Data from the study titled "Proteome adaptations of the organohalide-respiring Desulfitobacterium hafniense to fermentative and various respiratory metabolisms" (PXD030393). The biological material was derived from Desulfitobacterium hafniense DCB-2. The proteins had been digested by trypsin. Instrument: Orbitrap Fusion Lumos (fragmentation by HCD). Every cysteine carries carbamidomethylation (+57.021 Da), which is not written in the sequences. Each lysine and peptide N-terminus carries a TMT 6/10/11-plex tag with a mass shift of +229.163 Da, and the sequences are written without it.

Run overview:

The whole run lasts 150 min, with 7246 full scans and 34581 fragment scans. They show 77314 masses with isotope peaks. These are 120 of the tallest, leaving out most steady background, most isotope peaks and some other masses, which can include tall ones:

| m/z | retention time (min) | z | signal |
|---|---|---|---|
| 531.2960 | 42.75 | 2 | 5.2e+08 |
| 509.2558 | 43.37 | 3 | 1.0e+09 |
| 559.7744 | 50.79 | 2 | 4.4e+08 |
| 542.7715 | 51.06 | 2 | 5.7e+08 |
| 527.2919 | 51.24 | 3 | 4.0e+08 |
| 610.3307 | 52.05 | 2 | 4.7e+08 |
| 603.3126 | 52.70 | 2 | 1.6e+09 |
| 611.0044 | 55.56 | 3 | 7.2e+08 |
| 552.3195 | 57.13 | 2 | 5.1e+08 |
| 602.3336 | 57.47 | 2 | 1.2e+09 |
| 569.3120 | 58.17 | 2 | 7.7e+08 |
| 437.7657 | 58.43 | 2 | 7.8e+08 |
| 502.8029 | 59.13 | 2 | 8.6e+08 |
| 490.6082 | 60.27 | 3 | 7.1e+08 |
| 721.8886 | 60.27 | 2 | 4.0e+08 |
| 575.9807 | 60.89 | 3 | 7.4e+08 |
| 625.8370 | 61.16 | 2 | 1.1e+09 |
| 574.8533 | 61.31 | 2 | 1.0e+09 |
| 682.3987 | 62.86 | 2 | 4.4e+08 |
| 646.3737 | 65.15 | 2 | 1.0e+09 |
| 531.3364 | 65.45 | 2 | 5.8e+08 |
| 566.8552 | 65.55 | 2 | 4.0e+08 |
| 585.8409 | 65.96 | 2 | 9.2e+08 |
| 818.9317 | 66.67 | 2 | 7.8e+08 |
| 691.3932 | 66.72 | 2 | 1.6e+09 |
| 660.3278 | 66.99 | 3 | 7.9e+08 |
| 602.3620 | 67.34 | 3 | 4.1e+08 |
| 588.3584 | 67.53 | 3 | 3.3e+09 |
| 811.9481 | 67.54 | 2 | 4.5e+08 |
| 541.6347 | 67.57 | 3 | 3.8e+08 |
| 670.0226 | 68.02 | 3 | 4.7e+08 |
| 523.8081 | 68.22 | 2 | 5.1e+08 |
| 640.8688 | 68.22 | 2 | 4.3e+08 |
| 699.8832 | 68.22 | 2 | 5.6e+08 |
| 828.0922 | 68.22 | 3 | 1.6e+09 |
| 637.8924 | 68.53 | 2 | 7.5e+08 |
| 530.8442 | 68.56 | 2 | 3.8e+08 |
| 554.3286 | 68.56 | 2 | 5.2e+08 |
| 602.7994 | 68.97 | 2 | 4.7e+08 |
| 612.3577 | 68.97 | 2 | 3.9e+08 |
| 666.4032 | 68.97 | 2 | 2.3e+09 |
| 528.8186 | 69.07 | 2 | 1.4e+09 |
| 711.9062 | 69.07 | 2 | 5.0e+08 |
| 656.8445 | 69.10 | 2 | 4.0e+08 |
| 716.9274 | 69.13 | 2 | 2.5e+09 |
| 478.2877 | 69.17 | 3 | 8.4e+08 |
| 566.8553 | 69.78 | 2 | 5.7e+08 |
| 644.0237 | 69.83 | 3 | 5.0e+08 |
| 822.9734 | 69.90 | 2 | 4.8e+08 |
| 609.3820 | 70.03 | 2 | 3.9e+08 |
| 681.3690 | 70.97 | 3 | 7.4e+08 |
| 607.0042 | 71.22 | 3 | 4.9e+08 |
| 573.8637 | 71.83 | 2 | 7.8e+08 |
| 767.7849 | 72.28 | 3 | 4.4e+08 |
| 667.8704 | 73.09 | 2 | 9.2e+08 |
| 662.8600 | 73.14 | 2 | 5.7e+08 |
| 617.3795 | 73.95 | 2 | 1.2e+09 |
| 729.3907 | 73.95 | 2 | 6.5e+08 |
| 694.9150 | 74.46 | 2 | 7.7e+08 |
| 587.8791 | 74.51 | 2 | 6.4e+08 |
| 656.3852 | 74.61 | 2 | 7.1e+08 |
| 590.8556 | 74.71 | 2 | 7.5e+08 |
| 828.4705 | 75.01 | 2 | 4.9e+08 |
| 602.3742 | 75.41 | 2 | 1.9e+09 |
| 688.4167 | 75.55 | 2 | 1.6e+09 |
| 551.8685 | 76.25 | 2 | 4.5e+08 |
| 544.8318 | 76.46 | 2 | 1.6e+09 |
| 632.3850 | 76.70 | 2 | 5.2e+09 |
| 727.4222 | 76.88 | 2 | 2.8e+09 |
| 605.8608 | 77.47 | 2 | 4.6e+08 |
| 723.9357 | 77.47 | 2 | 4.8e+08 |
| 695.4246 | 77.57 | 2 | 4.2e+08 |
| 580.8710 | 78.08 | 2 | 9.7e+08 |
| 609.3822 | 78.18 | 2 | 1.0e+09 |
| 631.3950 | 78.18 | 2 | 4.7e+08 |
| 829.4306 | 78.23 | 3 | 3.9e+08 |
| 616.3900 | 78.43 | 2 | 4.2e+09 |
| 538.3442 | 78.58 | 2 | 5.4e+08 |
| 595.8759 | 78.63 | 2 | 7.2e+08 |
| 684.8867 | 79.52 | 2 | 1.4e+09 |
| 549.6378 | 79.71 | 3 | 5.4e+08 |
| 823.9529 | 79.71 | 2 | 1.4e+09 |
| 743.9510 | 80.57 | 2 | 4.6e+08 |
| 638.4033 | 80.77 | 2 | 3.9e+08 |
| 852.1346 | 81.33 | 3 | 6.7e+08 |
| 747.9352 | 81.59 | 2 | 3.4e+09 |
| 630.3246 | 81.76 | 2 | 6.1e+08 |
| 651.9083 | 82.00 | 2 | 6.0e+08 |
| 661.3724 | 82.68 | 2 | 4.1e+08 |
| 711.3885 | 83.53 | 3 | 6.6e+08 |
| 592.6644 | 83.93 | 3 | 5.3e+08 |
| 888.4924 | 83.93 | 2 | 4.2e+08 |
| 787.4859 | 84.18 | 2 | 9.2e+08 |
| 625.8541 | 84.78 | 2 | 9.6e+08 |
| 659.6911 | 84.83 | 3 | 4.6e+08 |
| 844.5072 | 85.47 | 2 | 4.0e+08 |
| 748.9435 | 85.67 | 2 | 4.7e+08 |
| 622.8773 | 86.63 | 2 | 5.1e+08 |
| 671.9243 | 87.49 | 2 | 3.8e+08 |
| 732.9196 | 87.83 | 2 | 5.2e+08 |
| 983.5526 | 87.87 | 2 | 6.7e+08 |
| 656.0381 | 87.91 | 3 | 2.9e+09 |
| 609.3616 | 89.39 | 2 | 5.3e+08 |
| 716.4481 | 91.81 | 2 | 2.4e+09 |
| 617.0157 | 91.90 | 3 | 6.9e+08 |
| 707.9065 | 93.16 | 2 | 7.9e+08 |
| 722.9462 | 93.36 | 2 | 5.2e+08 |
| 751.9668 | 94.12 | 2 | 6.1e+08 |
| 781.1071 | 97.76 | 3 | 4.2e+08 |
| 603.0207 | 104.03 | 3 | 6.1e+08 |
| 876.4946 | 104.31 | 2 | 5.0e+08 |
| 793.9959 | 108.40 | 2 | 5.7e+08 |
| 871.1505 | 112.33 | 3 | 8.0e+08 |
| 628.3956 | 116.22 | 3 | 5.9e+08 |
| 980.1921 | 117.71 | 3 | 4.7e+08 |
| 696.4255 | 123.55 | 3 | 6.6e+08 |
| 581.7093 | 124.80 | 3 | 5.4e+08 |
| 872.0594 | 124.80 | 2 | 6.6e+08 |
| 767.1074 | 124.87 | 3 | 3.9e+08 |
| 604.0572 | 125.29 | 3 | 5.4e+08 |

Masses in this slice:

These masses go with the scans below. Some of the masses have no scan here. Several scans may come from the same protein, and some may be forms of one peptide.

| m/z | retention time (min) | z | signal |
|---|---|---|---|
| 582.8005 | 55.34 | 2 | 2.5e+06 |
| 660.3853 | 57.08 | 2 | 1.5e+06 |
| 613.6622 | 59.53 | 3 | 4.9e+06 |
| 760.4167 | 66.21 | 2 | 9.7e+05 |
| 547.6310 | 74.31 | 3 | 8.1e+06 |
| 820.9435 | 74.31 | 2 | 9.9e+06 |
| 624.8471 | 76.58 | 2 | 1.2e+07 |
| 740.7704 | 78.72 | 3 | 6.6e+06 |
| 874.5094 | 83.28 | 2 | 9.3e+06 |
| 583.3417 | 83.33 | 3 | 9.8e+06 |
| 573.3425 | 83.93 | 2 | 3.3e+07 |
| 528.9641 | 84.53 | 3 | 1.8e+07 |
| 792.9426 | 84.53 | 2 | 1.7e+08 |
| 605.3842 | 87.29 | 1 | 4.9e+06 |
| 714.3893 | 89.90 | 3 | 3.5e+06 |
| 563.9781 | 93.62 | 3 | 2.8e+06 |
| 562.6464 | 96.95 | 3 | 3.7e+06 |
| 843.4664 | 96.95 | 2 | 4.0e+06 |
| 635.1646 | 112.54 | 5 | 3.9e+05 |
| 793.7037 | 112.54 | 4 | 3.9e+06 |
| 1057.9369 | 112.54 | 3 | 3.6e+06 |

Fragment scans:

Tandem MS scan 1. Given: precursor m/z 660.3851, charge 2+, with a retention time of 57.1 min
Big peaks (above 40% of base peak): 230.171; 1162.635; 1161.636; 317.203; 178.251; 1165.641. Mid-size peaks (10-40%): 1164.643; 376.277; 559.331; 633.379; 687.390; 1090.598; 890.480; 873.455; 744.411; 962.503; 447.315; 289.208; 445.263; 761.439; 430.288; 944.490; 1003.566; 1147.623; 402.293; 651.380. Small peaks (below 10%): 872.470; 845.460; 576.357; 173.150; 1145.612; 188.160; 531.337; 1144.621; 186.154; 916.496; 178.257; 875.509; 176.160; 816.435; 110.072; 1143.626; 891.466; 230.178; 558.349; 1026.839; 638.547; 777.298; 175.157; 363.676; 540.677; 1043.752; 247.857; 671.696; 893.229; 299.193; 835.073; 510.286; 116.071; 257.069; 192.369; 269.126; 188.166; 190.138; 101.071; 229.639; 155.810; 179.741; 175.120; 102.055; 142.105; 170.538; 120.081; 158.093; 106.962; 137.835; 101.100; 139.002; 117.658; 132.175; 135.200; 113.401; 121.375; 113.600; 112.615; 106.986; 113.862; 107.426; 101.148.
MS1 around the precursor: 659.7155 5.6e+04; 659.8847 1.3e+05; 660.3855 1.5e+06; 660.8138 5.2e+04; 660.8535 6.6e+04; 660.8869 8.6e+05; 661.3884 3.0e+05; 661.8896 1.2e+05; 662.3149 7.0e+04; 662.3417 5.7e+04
Interpretation: SIEQGEAK (confidence 0.99)
Source protein: Uncharacterized protein (Dhaf_1440, B8FNW9)
Peak annotations: imm. Q (101.071), imm. E (102.055), cleaved tag (230.171), a1+ (289.208), b1+ (317.203), y1+ (376.277), a2+ (402.293), b2+ (430.288), y2+ (447.315), a3+ (531.337), y3-H2O+ (558.349), b3+ (559.331), y3+ (576.357), y4+ (633.379), prec-H2O++ (651.380), b4+ (687.390), b5+ (744.411), y5+ (761.439), a6+ (845.460), y6-H2O+ (872.470), b6+ (873.455), y6+ (890.480), a7+ (916.496), b7+ (944.490), y7+ (1003.566)

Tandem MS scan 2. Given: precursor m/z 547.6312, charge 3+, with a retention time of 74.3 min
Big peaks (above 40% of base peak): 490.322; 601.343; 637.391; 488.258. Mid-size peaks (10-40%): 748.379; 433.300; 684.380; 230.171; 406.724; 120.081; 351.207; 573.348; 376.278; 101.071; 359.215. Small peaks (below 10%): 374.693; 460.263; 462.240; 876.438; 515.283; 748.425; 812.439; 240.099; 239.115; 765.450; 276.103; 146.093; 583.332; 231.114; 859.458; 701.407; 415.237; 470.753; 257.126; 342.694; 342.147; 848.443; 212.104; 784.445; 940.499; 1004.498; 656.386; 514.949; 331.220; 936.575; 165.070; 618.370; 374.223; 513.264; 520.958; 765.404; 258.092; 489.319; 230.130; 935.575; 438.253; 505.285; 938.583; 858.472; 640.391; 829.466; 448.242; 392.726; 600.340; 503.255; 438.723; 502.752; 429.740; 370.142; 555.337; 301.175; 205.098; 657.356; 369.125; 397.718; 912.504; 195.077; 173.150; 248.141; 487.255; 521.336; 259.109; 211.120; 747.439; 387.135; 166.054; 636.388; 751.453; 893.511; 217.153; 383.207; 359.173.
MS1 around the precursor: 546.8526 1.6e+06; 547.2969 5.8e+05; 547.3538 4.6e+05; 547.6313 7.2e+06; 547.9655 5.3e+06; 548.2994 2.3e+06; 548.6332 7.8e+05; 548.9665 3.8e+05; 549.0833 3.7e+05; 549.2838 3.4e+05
Interpretation: EELM(+15.99)QQFGGK (confidence 0.99)
Source protein: Hemerythrin-like metal-binding protein (Dhaf_2262, B8FST2)
Peak annotations: imm. Q (101.071), imm. F (120.081), internal-FG (205.098), y2++ (217.153), cleaved tag (230.171), internal-QQ (257.126), internal-M(+15.99)Q (276.103), a1+ (331.220), b1+ (359.215), y1+ (376.278), y2+ (433.300), a2+ (460.263), b2+ (488.258), y3+ (490.322), a3+ (573.348), b3-H2O+ (583.332), b3+ (601.343), y4+ (637.391), b4-CH4SO+ (684.380), b4+ (748.379), y5-NH3+ (748.425), y5+ (765.450), b5-CH4SO+ (812.439), a5+ (848.443), b5+ (876.438), y6+ (893.511), b6-CH4SO+ (940.499), b6+ (1004.498)

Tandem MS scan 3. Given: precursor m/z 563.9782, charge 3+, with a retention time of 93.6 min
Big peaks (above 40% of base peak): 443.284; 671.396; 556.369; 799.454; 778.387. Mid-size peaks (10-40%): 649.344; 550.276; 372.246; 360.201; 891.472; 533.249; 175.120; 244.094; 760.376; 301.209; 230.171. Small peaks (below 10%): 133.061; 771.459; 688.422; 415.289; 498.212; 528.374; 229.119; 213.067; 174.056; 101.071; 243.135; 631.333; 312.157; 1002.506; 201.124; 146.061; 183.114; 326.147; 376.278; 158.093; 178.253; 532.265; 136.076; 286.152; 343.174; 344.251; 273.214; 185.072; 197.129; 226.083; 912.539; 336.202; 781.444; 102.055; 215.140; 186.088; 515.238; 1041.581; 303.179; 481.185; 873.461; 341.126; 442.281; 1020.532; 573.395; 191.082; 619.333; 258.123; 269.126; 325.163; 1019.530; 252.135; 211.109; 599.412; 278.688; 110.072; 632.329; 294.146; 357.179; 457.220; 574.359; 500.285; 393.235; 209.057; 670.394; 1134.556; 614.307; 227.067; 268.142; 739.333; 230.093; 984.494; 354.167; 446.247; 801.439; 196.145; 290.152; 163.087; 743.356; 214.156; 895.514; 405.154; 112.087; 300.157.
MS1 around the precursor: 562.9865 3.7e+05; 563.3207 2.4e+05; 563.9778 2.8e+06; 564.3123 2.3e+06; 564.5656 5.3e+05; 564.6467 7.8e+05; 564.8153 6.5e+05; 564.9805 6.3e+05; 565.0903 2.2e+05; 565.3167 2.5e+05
Interpretation: AAAIDQLEVW(+3.99)GQR (confidence 0.90)
Source protein: Signal recognition particle receptor FtsY (ftsY, B8FRM3)
Peak annotations: imm. Q (101.071), imm. E (102.055), imm. R-NH3 (112.087), y1-NH3+ (158.093), y1+ (175.120), internal-GQ (186.088), internal-ID-CO (201.124), internal-LE-CO (215.140), internal-ID (229.119), cleaved tag (230.171), internal-LE (243.135), internal-DQ (244.094), a1+ (273.214), y2-NH3+ (286.152), internal-VW(+3.99) (290.152), internal-AID (300.157), b1+ (301.209), y2+ (303.179), y3-NH3+ (343.174), a2+ (344.251), internal-IDQ (357.179), y3+ (360.201), b2+ (372.246), a3+ (415.289), b3+ (443.284), a4+ (528.374), y4-H2O+ (532.265), y4-NH3+ (533.249), y4+ (550.276), b4+ (556.369), y5+ (649.344), b5+ (671.396), y6-H2O+ (760.376), a6+ (771.459), y6+ (778.387), b6-H2O+ (781.444), b6+ (799.454), y7-H2O+ (873.461), y7+ (891.472), b7-NH3+ (895.514), b7+ (912.539), y8-NH3+ (1002.506), y8+ (1019.530), y8+ isotope (1020.532), b8+ (1041.581), y9+ (1134.556)

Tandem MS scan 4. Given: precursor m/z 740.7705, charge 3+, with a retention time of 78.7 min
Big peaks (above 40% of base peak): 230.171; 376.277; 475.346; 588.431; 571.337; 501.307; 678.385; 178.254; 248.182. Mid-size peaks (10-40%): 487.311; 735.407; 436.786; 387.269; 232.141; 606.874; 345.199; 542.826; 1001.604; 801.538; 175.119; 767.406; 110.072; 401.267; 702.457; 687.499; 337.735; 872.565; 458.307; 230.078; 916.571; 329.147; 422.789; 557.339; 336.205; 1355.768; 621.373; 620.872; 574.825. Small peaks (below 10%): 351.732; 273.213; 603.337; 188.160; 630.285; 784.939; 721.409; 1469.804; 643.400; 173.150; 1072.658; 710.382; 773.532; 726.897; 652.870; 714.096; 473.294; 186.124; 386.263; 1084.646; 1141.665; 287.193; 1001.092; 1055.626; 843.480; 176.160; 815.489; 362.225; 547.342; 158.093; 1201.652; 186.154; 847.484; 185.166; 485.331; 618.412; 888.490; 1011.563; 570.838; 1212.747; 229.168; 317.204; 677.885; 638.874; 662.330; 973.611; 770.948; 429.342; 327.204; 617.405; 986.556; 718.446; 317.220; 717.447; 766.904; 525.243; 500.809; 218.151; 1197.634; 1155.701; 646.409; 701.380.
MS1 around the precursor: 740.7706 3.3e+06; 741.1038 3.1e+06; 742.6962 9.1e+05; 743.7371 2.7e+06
Interpretation: DKVAEM(+15.99)GVDNVIVK (confidence 0.99)
Source protein: Citrate lyase acyl carrier protein (Dhaf_4208, B8FTX3)
Peak annotations: cleaved tag (230.171), a1+ (317.204), internal-NVI (327.204), internal-VDN (329.147), b1+ (345.199), b2++ (351.732), y1+ (376.277), b3++ (401.267), b4++ (436.786), y2+ (475.346), b5++ (501.307), b6++ (574.825), y3+ (588.431), b7++ (603.337), b8++ (652.870), y4+ (687.499), b9-H2O++ (701.380), b2+ (702.457), b9++ (710.382), b10++ (767.406), a3+ (773.532), b4+ (872.565), y6+ (916.571), a5+ (973.611), b5+ (1001.604), y8-NH3+ (1055.626), y8+ (1072.658), b6-CH4SO+ (1084.646), b7-CH4SO+ (1141.665), y9-CH4SO+ (1155.701), b9-CH4SO+ (1355.768), b10-CH4SO+ (1469.804)

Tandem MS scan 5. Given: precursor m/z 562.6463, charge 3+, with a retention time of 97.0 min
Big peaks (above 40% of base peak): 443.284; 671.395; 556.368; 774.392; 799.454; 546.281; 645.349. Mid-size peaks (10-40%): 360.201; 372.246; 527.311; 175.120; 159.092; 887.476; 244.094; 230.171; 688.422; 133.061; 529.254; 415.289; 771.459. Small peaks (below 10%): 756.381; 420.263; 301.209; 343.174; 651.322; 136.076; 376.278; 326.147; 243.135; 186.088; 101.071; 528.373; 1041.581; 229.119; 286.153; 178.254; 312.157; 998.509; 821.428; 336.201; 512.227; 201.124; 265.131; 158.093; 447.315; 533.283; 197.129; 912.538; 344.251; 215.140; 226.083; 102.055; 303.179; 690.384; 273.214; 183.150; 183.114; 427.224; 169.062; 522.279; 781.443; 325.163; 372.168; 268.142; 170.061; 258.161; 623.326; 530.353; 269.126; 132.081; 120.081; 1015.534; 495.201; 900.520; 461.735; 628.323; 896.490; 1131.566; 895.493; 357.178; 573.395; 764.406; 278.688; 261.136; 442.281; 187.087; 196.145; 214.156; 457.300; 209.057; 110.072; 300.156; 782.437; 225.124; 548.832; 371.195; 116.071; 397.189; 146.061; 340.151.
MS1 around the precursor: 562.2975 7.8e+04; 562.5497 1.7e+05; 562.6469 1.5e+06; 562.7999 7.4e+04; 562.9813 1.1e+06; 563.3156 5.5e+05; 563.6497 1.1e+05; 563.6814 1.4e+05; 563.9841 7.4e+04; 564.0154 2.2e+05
Relative to scan 3, the neutral mass is about 4.00 Da lighter. The peaks in common include scan 3's b4+, b5+, b6+, b7+, b8+, y1+, y2+ and y3+. Moved by the same mass: that scan's y4+ to 546.281, y5+ to 645.349, y6+ to 774.392, y7+ to 887.476, y8+ to 1015.534.
Interpretation: AAAIDQLEVWGQR (confidence 0.99)
Source protein: Signal recognition particle receptor FtsY (ftsY, B8FRM3)
Peak annotations: imm. Q (101.071), imm. E (102.055), y1-NH3+ (158.093), imm. W (159.092), y1+ (175.120), internal-GQ (186.088), internal-ID-CO (201.124), internal-LE-CO (215.140), internal-LE-H2O (225.124), internal-ID (229.119), cleaved tag (230.171), internal-LE (243.135), internal-DQ (244.094), y4-NH3++ (265.131), a1+ (273.214), y2-NH3+ (286.153), internal-AID (300.156), b1+ (301.209), y2+ (303.179), y3-NH3+ (343.174), a2+ (344.251), internal-IDQ (357.178), y3+ (360.201), internal-QLE (371.195), internal-WGQ (372.168), b2+ (372.246), a3+ (415.289), b3+ (443.284), a4+ (528.373), y4-NH3+ (529.254), y4+ (546.281), b4+ (556.368), y5-NH3+ (628.323), y5+ (645.349), b5+ (671.395), y6-H2O+ (756.381), a6+ (771.459), y6+ (774.392), b6-H2O+ (781.443), b6+ (799.454), y7+ (887.476), b7+ (912.538), y8-NH3+ (998.509), y8+ (1015.534), b8+ (1041.581)

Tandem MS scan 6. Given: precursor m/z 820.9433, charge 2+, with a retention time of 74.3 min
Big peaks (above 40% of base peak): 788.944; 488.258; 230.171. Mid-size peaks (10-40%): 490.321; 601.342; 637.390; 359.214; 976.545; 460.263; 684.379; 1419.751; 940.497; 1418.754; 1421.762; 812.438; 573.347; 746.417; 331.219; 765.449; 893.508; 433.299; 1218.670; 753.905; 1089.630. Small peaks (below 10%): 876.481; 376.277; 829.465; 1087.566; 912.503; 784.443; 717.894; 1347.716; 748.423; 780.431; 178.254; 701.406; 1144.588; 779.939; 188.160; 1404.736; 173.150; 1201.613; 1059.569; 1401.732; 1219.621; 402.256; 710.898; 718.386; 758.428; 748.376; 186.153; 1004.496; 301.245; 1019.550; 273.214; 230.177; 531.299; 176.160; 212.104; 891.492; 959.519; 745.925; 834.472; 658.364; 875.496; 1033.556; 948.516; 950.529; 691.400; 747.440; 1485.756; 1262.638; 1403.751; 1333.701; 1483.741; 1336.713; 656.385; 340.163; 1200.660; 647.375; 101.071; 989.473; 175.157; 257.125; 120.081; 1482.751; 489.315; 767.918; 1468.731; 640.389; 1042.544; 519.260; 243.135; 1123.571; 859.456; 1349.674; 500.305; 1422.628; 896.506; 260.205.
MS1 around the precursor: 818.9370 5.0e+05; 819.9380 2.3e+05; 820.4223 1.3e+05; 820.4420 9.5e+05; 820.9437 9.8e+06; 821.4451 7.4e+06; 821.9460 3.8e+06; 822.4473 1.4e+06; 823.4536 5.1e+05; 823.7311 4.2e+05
Same neutral mass as scan 2, in a different charge state and at about the same time. The peaks in common include scan 2's b4+, b6+, y1+, y2+, y3+, y4+, y5+ and y6+.
Interpretation: EELM(+15.99)QQFGGK (confidence 0.99)
Source protein: Hemerythrin-like metal-binding protein (Dhaf_2262, B8FST2)
Peak annotations: imm. Q (101.071), imm. F (120.081), cleaved tag (230.171), a1+ (331.219), b1+ (359.214), y1+ (376.277), y2+ (433.299), a2+ (460.263), b2+ (488.258), y3+ (490.321), a3+ (573.347), b3+ (601.342), y4+ (637.390), b4-CH4SO+ (684.379), b4+ (748.376), y5-NH3+ (748.423), y5+ (765.449), prec-CH4SO++ (788.944), b5-CH4SO+ (812.438), y6-NH3+ (876.481), y6+ (893.508), b6-CH4SO+ (940.497), y7-CH4SO+ (976.545), b6+ (1004.496), b7-CH4SO+ (1087.566), y8-CH4SO+ (1089.630), b8-CH4SO+ (1144.588), b9-CH4SO+ (1201.613), y9-CH4SO+ (1218.670)

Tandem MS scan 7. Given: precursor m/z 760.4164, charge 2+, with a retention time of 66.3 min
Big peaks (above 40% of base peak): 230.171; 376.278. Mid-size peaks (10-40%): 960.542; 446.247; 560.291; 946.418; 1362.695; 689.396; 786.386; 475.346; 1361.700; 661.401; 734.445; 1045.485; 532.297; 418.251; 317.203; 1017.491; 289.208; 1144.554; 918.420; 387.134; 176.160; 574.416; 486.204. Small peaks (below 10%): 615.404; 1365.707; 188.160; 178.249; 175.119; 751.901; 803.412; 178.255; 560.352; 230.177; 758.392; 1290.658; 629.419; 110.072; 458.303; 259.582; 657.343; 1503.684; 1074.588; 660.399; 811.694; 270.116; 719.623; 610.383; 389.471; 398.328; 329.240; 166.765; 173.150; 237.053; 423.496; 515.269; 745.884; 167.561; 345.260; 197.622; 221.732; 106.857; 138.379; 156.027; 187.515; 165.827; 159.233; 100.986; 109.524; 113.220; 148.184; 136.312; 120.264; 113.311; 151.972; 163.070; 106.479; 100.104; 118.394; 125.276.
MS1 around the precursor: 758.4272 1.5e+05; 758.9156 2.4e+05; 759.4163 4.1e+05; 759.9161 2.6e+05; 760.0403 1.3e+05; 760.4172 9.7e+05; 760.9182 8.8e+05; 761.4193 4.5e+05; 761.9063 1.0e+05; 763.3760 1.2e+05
Interpretation: SENPECVVK (confidence 0.99)
Source protein: Uncharacterized protein (Dhaf_1440, B8FNW9)
Peak annotations: cleaved tag (230.171), a1+ (289.208), b1+ (317.203), y1+ (376.278), internal-PEC (387.134), a2+ (418.251), b2+ (446.247), y2+ (475.346), internal-PECV (486.204), a3+ (532.297), b3+ (560.291), y3+ (574.416), b4+ (657.343), y4+ (734.445), prec-NH3++ (751.901), a5+ (758.392), b5+ (786.386), a6+ (918.420), b6+ (946.418), y6+ (960.542), a7+ (1017.491), b7+ (1045.485), y7+ (1074.588), b8+ (1144.554)

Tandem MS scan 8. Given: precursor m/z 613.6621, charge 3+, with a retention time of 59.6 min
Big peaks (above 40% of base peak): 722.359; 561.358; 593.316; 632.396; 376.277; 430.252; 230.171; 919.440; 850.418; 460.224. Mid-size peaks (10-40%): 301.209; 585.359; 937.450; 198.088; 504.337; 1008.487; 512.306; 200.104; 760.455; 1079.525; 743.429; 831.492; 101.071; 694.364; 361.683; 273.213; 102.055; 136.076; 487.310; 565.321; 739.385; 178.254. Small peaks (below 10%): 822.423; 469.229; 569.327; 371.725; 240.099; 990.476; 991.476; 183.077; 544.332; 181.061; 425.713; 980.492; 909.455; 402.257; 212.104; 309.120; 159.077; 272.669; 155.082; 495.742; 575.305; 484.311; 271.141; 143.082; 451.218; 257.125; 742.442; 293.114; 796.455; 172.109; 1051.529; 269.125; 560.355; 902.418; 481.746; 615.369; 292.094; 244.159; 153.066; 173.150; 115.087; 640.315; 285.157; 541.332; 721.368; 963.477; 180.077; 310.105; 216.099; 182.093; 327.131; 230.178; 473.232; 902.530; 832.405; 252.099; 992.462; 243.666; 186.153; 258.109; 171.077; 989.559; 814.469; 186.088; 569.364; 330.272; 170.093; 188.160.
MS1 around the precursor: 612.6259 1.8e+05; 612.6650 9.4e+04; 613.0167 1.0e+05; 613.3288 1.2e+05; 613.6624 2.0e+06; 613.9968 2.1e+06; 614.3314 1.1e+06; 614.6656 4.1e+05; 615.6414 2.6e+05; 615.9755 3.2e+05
Interpretation: AEYEQSAAQAGQK (confidence 0.99)
Source protein: Phosphodiester glycosidase domain-containing protein (Dhaf_4308, B8FUP3)
Peak annotations: imm. Q (101.071), imm. E (102.055), internal-AA-CO (115.087), imm. Y (136.076), internal-AA (143.082), internal-SA (159.077), internal-AQ-CO (172.109), internal-GQ (186.088), internal-QS-H2O (198.088), internal-AQ (200.104), internal-QS (216.099), cleaved tag (230.171), internal-EQ-H2O (240.099), y2-NH3++ (244.159), internal-QAG (257.125), internal-EQ (258.109), internal-AAQ (271.141), y3-NH3++ (272.669), a1+ (273.213), internal-EY (293.114), b1+ (301.209), y1+ (376.277), a2+ (402.257), b2+ (430.252), y2-NH3+ (487.310), y2+ (504.337), y3-NH3+ (544.332), y3+ (561.358), a3+ (565.321), b3-H2O+ (575.305), b3+ (593.316), y4-NH3+ (615.369), y4+ (632.396), a4+ (694.364), b4+ (722.359), y5-NH3+ (743.429), y5+ (760.455), y6-NH3+ (814.469), a5+ (822.423), y6+ (831.492), b5-H2O+ (832.405), b5+ (850.418), y7+ (902.530), a6+ (909.455), b6-H2O+ (919.440), b6+ (937.450), a7+ (980.492), y8+ (989.559), b7-H2O+ (990.476), b7-H2O+ isotope (991.476), b7+ (1008.487), a8+ (1051.529), b8+ (1079.525)

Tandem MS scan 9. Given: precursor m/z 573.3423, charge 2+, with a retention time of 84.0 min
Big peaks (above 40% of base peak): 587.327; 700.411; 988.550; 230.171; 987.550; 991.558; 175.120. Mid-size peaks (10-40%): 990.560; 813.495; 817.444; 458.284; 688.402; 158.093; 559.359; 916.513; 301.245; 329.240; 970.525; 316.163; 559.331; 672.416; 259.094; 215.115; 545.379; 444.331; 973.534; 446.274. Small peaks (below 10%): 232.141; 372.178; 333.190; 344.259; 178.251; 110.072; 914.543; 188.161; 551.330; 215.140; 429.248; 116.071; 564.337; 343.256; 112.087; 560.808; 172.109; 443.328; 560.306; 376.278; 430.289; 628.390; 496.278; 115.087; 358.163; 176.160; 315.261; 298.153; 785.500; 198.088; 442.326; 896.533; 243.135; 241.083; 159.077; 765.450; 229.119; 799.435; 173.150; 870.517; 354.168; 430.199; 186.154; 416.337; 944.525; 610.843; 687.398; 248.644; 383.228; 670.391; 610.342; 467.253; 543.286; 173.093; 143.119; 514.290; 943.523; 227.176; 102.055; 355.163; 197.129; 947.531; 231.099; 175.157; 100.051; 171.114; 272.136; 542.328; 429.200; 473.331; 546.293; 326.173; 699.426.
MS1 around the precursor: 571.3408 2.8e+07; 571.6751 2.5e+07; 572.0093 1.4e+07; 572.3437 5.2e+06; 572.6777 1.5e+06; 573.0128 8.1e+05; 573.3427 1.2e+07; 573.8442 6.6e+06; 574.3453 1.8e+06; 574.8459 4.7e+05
Interpretation: VEEILTGR (confidence 0.99)
Source protein: Signal recognition particle receptor FtsY (ftsY, B8FRM3)
Peak annotations: imm. E (102.055), imm. R-NH3 (112.087), y1-NH3+ (158.093), internal-TG (159.077), y1+ (175.120), internal-LT-H2O (197.129), y2-NH3+ (215.115), internal-LT (215.140), internal-IL (227.176), cleaved tag (230.171), internal-EE-CO (231.099), y2+ (232.141), internal-EE-H2O (241.083), internal-EI (243.135), internal-EE (259.094), a1+ (301.245), y3-NH3+ (316.163), b1+ (329.240), y3+ (333.190), internal-EEI-H2O (354.168), internal-EEI (372.178), y4-NH3+ (429.248), a2+ (430.289), y4+ (446.274), b2+ (458.284), y5-NH3+ (542.328), a3+ (559.331), y5+ (559.359), prec-H2O++ (564.337), b3+ (587.327), y6-H2O+ (670.391), a4+ (672.416), y6+ (688.402), b4+ (700.411), a5+ (785.500), y7-H2O+ (799.435), b5+ (813.495), y7+ (817.444), b6-H2O+ (896.533), b6+ (914.543)

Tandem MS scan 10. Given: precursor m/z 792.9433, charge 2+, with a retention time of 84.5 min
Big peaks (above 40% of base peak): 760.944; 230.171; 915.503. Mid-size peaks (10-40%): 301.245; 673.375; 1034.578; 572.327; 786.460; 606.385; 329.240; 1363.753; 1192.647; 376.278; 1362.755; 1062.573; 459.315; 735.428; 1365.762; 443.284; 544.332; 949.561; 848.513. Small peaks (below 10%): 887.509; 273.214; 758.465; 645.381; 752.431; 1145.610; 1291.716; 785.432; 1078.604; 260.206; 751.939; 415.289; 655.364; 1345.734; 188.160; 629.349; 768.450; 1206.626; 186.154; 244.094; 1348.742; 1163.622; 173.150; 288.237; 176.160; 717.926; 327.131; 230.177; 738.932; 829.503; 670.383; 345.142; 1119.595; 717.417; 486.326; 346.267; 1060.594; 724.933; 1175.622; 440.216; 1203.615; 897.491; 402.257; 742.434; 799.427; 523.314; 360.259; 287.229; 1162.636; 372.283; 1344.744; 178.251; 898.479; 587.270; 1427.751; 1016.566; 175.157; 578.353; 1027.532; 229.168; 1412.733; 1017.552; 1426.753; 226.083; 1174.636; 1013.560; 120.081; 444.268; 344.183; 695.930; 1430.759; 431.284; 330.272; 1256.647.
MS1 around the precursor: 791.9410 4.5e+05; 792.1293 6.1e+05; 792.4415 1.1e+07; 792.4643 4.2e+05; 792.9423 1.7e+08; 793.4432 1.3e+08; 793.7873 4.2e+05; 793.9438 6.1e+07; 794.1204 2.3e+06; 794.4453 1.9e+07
Interpretation: VNETLEFM(+15.99)K (confidence 0.99)
Source protein: Hemerythrin-like metal-binding protein (Dhaf_2262, B8FST2)
Peak annotations: imm. F (120.081), cleaved tag (230.171), a1+ (301.245), internal-NET-H2O (327.131), b1+ (329.240), internal-ETL (344.183), internal-NET (345.142), y1+ (376.278), a2+ (415.289), b2+ (443.284), y2-CH4SO+ (459.315), y2+ (523.314), a3+ (544.332), b3+ (572.327), y3-CH4SO+ (606.385), a4+ (645.381), b4-H2O+ (655.364), y3+ (670.383), b4+ (673.375), y4-CH4SO+ (735.428), a5+ (758.465), prec-CH4SO++ (760.944), b5-H2O+ (768.450), b5+ (786.460), y4+ (799.427), y5-CH4SO+ (848.513), a6+ (887.509), b6-H2O+ (897.491), b6-NH3+ (898.479), b6+ (915.503), y6-CH4SO+ (949.561), y6+ (1013.560), a7+ (1034.578), b7+ (1062.573), y7-CH4SO+ (1078.604), b8-CH4SO+ (1145.610), y8-CH4SO+ (1192.647), y8+ (1256.647)

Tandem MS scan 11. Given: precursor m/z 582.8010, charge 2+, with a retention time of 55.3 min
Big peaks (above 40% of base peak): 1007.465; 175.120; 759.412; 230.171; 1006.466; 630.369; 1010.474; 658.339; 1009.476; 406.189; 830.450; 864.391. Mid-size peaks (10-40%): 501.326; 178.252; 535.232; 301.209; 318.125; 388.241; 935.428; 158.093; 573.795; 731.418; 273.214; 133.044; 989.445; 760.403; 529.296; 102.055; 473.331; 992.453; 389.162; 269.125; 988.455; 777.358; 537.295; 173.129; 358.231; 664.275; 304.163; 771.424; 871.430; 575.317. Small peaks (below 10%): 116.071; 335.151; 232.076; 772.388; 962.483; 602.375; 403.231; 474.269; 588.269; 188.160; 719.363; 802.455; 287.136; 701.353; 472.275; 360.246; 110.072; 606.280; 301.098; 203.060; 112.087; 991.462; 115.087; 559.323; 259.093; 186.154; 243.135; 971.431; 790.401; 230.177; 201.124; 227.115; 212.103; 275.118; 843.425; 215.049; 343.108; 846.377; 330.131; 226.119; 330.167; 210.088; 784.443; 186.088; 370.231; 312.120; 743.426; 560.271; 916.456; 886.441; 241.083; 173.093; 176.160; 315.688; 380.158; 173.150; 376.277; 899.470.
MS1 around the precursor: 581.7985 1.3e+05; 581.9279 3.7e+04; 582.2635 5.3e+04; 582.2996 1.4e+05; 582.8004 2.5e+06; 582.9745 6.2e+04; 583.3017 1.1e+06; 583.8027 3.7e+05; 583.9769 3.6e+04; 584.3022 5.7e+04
Interpretation: ASLEEACR (confidence 0.99)
Source protein: TPM domain-containing protein (Dhaf_3077, B8G039)
Peak annotations: imm. E (102.055), imm. R-NH3 (112.087), imm. C(cam) (133.044), y1-NH3+ (158.093), y1+ (175.120), cleaved tag (230.171), a1+ (273.214), b1+ (301.209), internal-EEA-H2O (312.120), y2-NH3+ (318.125), internal-EEA (330.131), internal-SLE (330.167), y2+ (335.151), a2+ (360.246), b2-H2O+ (370.231), b2+ (388.241), y3-NH3+ (389.162), y3+ (406.189), a3+ (473.331), b3+ (501.326), y4+ (535.232), prec-H2O++ (573.795), a4+ (602.375), b4+ (630.369), y5+ (664.275), a5+ (731.418), b5+ (759.412), y6+ (777.358), a6+ (802.455), b6+ (830.450), y7-H2O+ (846.377), y7+ (864.391)

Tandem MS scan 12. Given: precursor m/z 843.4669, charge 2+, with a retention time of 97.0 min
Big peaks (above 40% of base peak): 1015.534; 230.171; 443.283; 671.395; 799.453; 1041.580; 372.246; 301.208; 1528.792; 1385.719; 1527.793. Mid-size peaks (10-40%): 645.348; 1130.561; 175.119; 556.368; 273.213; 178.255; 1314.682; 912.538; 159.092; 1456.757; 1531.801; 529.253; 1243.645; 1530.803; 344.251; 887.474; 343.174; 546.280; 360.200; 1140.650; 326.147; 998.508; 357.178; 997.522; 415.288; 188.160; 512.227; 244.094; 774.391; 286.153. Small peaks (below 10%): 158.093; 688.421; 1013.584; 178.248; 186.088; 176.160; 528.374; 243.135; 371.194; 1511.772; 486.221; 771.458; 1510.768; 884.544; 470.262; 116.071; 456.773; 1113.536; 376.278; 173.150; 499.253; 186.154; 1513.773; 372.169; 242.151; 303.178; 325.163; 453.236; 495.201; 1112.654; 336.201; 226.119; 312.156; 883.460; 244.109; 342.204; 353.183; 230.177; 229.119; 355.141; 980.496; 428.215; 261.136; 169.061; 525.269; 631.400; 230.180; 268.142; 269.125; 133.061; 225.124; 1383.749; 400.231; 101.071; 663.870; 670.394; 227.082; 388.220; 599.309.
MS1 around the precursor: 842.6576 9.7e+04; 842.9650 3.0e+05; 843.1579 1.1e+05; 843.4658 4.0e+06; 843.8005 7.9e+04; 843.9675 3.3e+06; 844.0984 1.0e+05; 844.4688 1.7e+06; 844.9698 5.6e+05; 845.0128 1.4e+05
The same neutral mass as scan 5, in a different charge state and at about the same time. Recurring here: scan 5's y1+, y2+, y3+, y4+, y5+, y6+, y7+ and y8+.
Interpretation: AAAIDQLEVWGQR (confidence 0.99)
Source protein: Signal recognition particle receptor FtsY (ftsY, B8FRM3)
Peak annotations: imm. Q (101.071), y1-NH3+ (158.093), imm. W (159.092), y1+ (175.119), internal-GQ (186.088), internal-LE-H2O (225.124), internal-ID (229.119), cleaved tag (230.171), internal-QL (242.151), internal-LE (243.135), internal-DQ (244.094), internal-WG (244.109), a1+ (273.213), y2-NH3+ (286.153), b1+ (301.208), y2+ (303.178), internal-LEV (342.204), y3-NH3+ (343.174), a2+ (344.251), internal-QLE-H2O (353.183), internal-IDQ (357.178), y3+ (360.200), internal-QLE (371.194), internal-WGQ (372.169), b2+ (372.246), a3+ (415.288), internal-AIDQ (428.215), b3+ (443.283), internal-IDQL (470.262), internal-DQLE (486.221), a4+ (528.374), y4-NH3+ (529.253), y4+ (546.280), b4+ (556.368), y5+ (645.348), b5+ (671.395), a6+ (771.458), y6+ (774.391), b6+ (799.453), a7+ (884.544), y7+ (887.474), b7+ (912.538), y8-H2O+ (997.522), y8-NH3+ (998.508), a8+ (1013.584), y8+ (1015.534), b8+ (1041.580), a9+ (1112.654), y9-NH3+ (1113.536), y9+ (1130.561), b9+ (1140.650), y10+ (1243.645), y11+ (1314.682), b11+ (1383.749), y12+ (1385.719)

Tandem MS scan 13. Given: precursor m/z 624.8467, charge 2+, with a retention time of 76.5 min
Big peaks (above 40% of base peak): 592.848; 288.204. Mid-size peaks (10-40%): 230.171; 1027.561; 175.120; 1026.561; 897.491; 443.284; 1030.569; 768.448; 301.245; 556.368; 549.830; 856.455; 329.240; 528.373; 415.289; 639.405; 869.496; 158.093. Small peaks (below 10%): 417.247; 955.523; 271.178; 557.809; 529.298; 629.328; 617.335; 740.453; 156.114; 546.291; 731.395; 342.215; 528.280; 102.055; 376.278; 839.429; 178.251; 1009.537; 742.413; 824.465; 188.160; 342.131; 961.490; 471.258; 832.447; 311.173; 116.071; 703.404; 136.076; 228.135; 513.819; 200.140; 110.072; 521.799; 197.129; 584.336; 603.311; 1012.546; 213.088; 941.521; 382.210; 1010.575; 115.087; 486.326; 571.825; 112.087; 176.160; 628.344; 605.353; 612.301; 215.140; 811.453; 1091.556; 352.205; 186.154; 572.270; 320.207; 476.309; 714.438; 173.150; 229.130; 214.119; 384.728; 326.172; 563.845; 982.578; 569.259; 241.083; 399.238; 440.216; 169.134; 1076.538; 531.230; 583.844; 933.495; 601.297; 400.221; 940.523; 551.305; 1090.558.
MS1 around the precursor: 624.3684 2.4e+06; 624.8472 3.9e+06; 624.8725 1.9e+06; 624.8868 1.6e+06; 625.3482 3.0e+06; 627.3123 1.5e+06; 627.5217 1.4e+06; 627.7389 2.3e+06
Interpretation: VNLM(+15.99)EELR (confidence 0.99)
Source protein: Signal recognition particle receptor FtsY (ftsY, B8FRM3)
Peak annotations: imm. E (102.055), imm. R-NH3 (112.087), y1-NH3+ (158.093), y1+ (175.120), cleaved tag (230.171), y2-NH3+ (271.178), y2+ (288.204), a1+ (301.245), b1+ (329.240), y3-H2O+ (399.238), y3-NH3+ (400.221), a2+ (415.289), y3+ (417.247), b2+ (443.284), y4-H2O+ (528.280), a3+ (528.373), y4+ (546.291), b3+ (556.368), prec-CH4SO++ (592.848), y5-CH4SO+ (629.328), b4-CH4SO+ (639.405), b4+ (703.404), y6-CH4SO+ (742.413), b5-CH4SO+ (768.448), b5+ (832.447), y7-CH4SO+ (856.455), b6-CH4SO+ (897.491), a6+ (933.495), b6+ (961.490), b7-CH4SO+ (1010.575)

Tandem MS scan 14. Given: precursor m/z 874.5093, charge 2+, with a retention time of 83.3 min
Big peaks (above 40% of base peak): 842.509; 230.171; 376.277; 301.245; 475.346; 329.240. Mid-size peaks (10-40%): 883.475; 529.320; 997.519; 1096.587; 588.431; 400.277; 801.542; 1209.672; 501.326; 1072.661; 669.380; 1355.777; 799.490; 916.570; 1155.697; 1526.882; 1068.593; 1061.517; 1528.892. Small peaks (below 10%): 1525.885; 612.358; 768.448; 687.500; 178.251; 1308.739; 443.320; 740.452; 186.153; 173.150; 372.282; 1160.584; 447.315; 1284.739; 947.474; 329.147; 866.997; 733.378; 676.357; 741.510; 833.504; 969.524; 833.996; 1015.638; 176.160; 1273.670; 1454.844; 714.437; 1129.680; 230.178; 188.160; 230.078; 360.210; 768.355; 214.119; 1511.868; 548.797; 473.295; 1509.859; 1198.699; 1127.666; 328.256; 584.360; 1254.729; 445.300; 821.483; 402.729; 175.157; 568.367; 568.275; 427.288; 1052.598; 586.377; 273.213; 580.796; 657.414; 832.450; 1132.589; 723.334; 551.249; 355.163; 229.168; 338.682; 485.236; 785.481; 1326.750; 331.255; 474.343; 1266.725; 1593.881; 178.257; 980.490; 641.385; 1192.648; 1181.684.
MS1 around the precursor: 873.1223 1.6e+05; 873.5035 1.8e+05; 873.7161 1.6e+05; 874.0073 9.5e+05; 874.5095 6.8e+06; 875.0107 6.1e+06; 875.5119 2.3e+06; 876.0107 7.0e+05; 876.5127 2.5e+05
Compared with scan 4, the neutral mass is about 472.29 Da lighter. The peaks in common include that scan's y1+, y2+, y3+, y4+, y6+ and y8+. Shifted by that mass: that scan's b4+ to 400.277 (b2+ here), b5+ to 529.320 (b3+ here).
Interpretation: VAEM(+15.99)GVDNVIVK (confidence 0.99)
Source protein: Citrate lyase acyl carrier protein (Dhaf_4208, B8FTX3)
Peak annotations: cleaved tag (230.171), a1+ (301.245), internal-VDN (329.147), b1+ (329.240), a2+ (372.282), y1+ (376.277), b2+ (400.277), y2+ (475.346), a3+ (501.326), b3+ (529.320), y3+ (588.431), b4-CH4SO+ (612.358), b5-CH4SO+ (669.380), b4+ (676.357), y4+ (687.500), b5+ (733.378), b6-CH4SO+ (768.448), y5+ (801.542), b6+ (832.450), prec-CH4SO++ (842.509), b7-CH4SO+ (883.475), y6+ (916.570), b7+ (947.474), b8-CH4SO+ (997.519), y7+ (1015.638), b8+ (1061.517), y8+ (1072.661), b9-CH4SO+ (1096.587), a9+ (1132.589), y9-CH4SO+ (1155.697), b9+ (1160.584), b10-CH4SO+ (1209.672), b10+ (1273.670), y10-CH4SO+ (1284.739), b11-CH4SO+ (1308.739), y11-CH4SO+ (1355.777)

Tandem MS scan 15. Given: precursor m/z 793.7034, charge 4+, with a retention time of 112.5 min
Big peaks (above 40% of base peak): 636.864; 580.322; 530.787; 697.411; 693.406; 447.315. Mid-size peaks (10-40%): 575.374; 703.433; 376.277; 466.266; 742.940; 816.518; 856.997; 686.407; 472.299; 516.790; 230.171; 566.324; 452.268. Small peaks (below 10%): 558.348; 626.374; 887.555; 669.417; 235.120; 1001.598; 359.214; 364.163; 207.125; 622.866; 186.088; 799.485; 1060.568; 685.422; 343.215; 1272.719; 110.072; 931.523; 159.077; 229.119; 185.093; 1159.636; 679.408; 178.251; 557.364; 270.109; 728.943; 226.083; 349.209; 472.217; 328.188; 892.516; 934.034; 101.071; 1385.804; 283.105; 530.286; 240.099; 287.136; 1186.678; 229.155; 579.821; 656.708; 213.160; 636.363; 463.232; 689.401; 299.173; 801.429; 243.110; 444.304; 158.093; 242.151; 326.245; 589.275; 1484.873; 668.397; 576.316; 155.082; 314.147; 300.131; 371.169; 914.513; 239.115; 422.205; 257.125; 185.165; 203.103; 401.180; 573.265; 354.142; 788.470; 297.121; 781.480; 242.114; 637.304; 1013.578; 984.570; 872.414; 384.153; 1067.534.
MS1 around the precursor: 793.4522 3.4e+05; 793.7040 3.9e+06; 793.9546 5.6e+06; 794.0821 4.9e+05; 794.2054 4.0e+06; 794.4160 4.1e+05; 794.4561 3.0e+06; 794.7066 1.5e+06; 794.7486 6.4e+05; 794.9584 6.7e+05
Interpretation: EIPGAPHEVLLVLDATTGQNALQQAK (confidence 0.99)
Source protein: Signal recognition particle receptor FtsY (ftsY, B8FRM3)
Peak annotations: imm. Q (101.071), imm. H (110.072), internal-PG (155.082), internal-GQ-CO (158.093), internal-TG (159.077), internal-TT-H2O (185.093), internal-VL-CO (185.165), internal-GQ (186.088), internal-TT (203.103), internal-PH-CO (207.125), internal-VL (213.160), internal-EV (229.119), cleaved tag (230.171), internal-PH (235.120), internal-LQ (242.151), internal-QN (243.110), internal-QQ (257.125), internal-TGQ (287.136), internal-NAL (299.173), internal-GQN (300.131), internal-QNA (314.147), internal-VLL (326.245), internal-VLD (328.188), b1+ (359.214), internal-PHE (364.163), internal-GQNA (371.169), y1+ (376.277), internal-TGQN (401.180), a2+ (444.304), y2+ (447.315), internal-PHEV (463.232), b7++ (466.266), b2+ (472.299), b8++ (530.787), y3-H2O+ (557.364), y3-NH3+ (558.348), y3+ (575.374), internal-PHEVL (576.316), b9++ (580.322), internal-PGAPHE (589.275), b4+ (626.374), b10++ (636.864), a5+ (669.417), y4-H2O+ (685.422), y4-NH3+ (686.407), internal-PHEVLL (689.401), b11++ (693.406), b5+ (697.411), y4+ (703.433), b12++ (742.940), b13++ (799.485), y5+ (816.518), b14++ (856.997), y6+ (887.555), b15++ (892.516), b7+ (931.523), b16-H2O++ (934.034), y7-NH3+ (984.570), y7+ (1001.598), b8+ (1060.568), b9+ (1159.636), y9+ (1186.678), b10+ (1272.719), b11+ (1385.804), b12+ (1484.873)

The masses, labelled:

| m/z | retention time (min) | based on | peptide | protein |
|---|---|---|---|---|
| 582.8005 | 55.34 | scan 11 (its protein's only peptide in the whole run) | ASLEEACR | TPM domain-containing protein (B8G039) (rests on one peptide) |
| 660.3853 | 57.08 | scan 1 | SIEQGEAK | Uncharacterized protein (B8FNW9) |
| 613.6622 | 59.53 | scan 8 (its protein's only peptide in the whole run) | AEYEQSAAQAGQK | Phosphodiester glycosidase domain-containing protein (B8FUP3) (rests on one peptide) |
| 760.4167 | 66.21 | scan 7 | SENPECVVK | Uncharacterized protein (B8FNW9) |
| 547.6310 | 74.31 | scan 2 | EELM(+15.99)QQFGGK | Hemerythrin-like metal-binding protein (B8FST2) |
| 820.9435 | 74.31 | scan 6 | EELM(+15.99)QQFGGK | Hemerythrin-like metal-binding protein (B8FST2) |
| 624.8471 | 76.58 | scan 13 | VNLM(+15.99)EELR | ftsY |
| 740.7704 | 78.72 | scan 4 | DKVAEM(+15.99)GVDNVIVK | Citrate lyase acyl carrier protein (B8FTX3) |
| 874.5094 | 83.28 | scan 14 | VAEM(+15.99)GVDNVIVK | Citrate lyase acyl carrier protein (B8FTX3) |
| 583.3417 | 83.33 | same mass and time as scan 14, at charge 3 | VAEM(+15.99)GVDNVIVK | Citrate lyase acyl carrier protein (B8FTX3) |
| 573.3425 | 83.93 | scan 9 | VEEILTGR | ftsY |
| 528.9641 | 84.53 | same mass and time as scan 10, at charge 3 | VNETLEFM(+15.99)K | Hemerythrin-like metal-binding protein (B8FST2) |
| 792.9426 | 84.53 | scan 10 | VNETLEFM(+15.99)K | Hemerythrin-like metal-binding protein (B8FST2) |
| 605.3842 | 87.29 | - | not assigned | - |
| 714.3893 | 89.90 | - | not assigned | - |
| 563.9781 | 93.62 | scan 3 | AAAIDQLEVW(+3.99)GQR | ftsY |
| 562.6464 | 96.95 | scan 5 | AAAIDQLEVWGQR | ftsY |
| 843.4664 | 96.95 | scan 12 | AAAIDQLEVWGQR | ftsY |
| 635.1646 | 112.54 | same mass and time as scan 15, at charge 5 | EIPGAPHEVLLVLDATTGQNALQQAK | ftsY |
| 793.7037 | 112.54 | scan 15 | EIPGAPHEVLLVLDATTGQNALQQAK | ftsY |
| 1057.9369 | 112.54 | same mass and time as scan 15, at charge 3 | EIPGAPHEVLLVLDATTGQNALQQAK | ftsY |

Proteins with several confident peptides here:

- Scans 1 and 7: 2 peptides of Uncharacterized protein (Dhaf_1440, B8FNW9). These scans cover residues 173-180 and 198-206 of its 226 residues.
- Scans 2, 6 and 10: 2 peptides of Hemerythrin-like metal-binding protein (Dhaf_2262, B8FST2). These scans cover residues 45-53 and 103-112 of its 139 residues.
- Scans 3, 5, 9, 12, 13 and 15: 4 peptides of Signal recognition particle receptor FtsY (ftsY, B8FRM3). These scans cover residues 30-37, 150-162, 207-214 and 223-248 of its 320 residues.
- Scans 4 and 14: 2 peptides of Citrate lyase acyl carrier protein (Dhaf_4208, B8FTX3). These scans cover residues 53-66 of its 94 residues.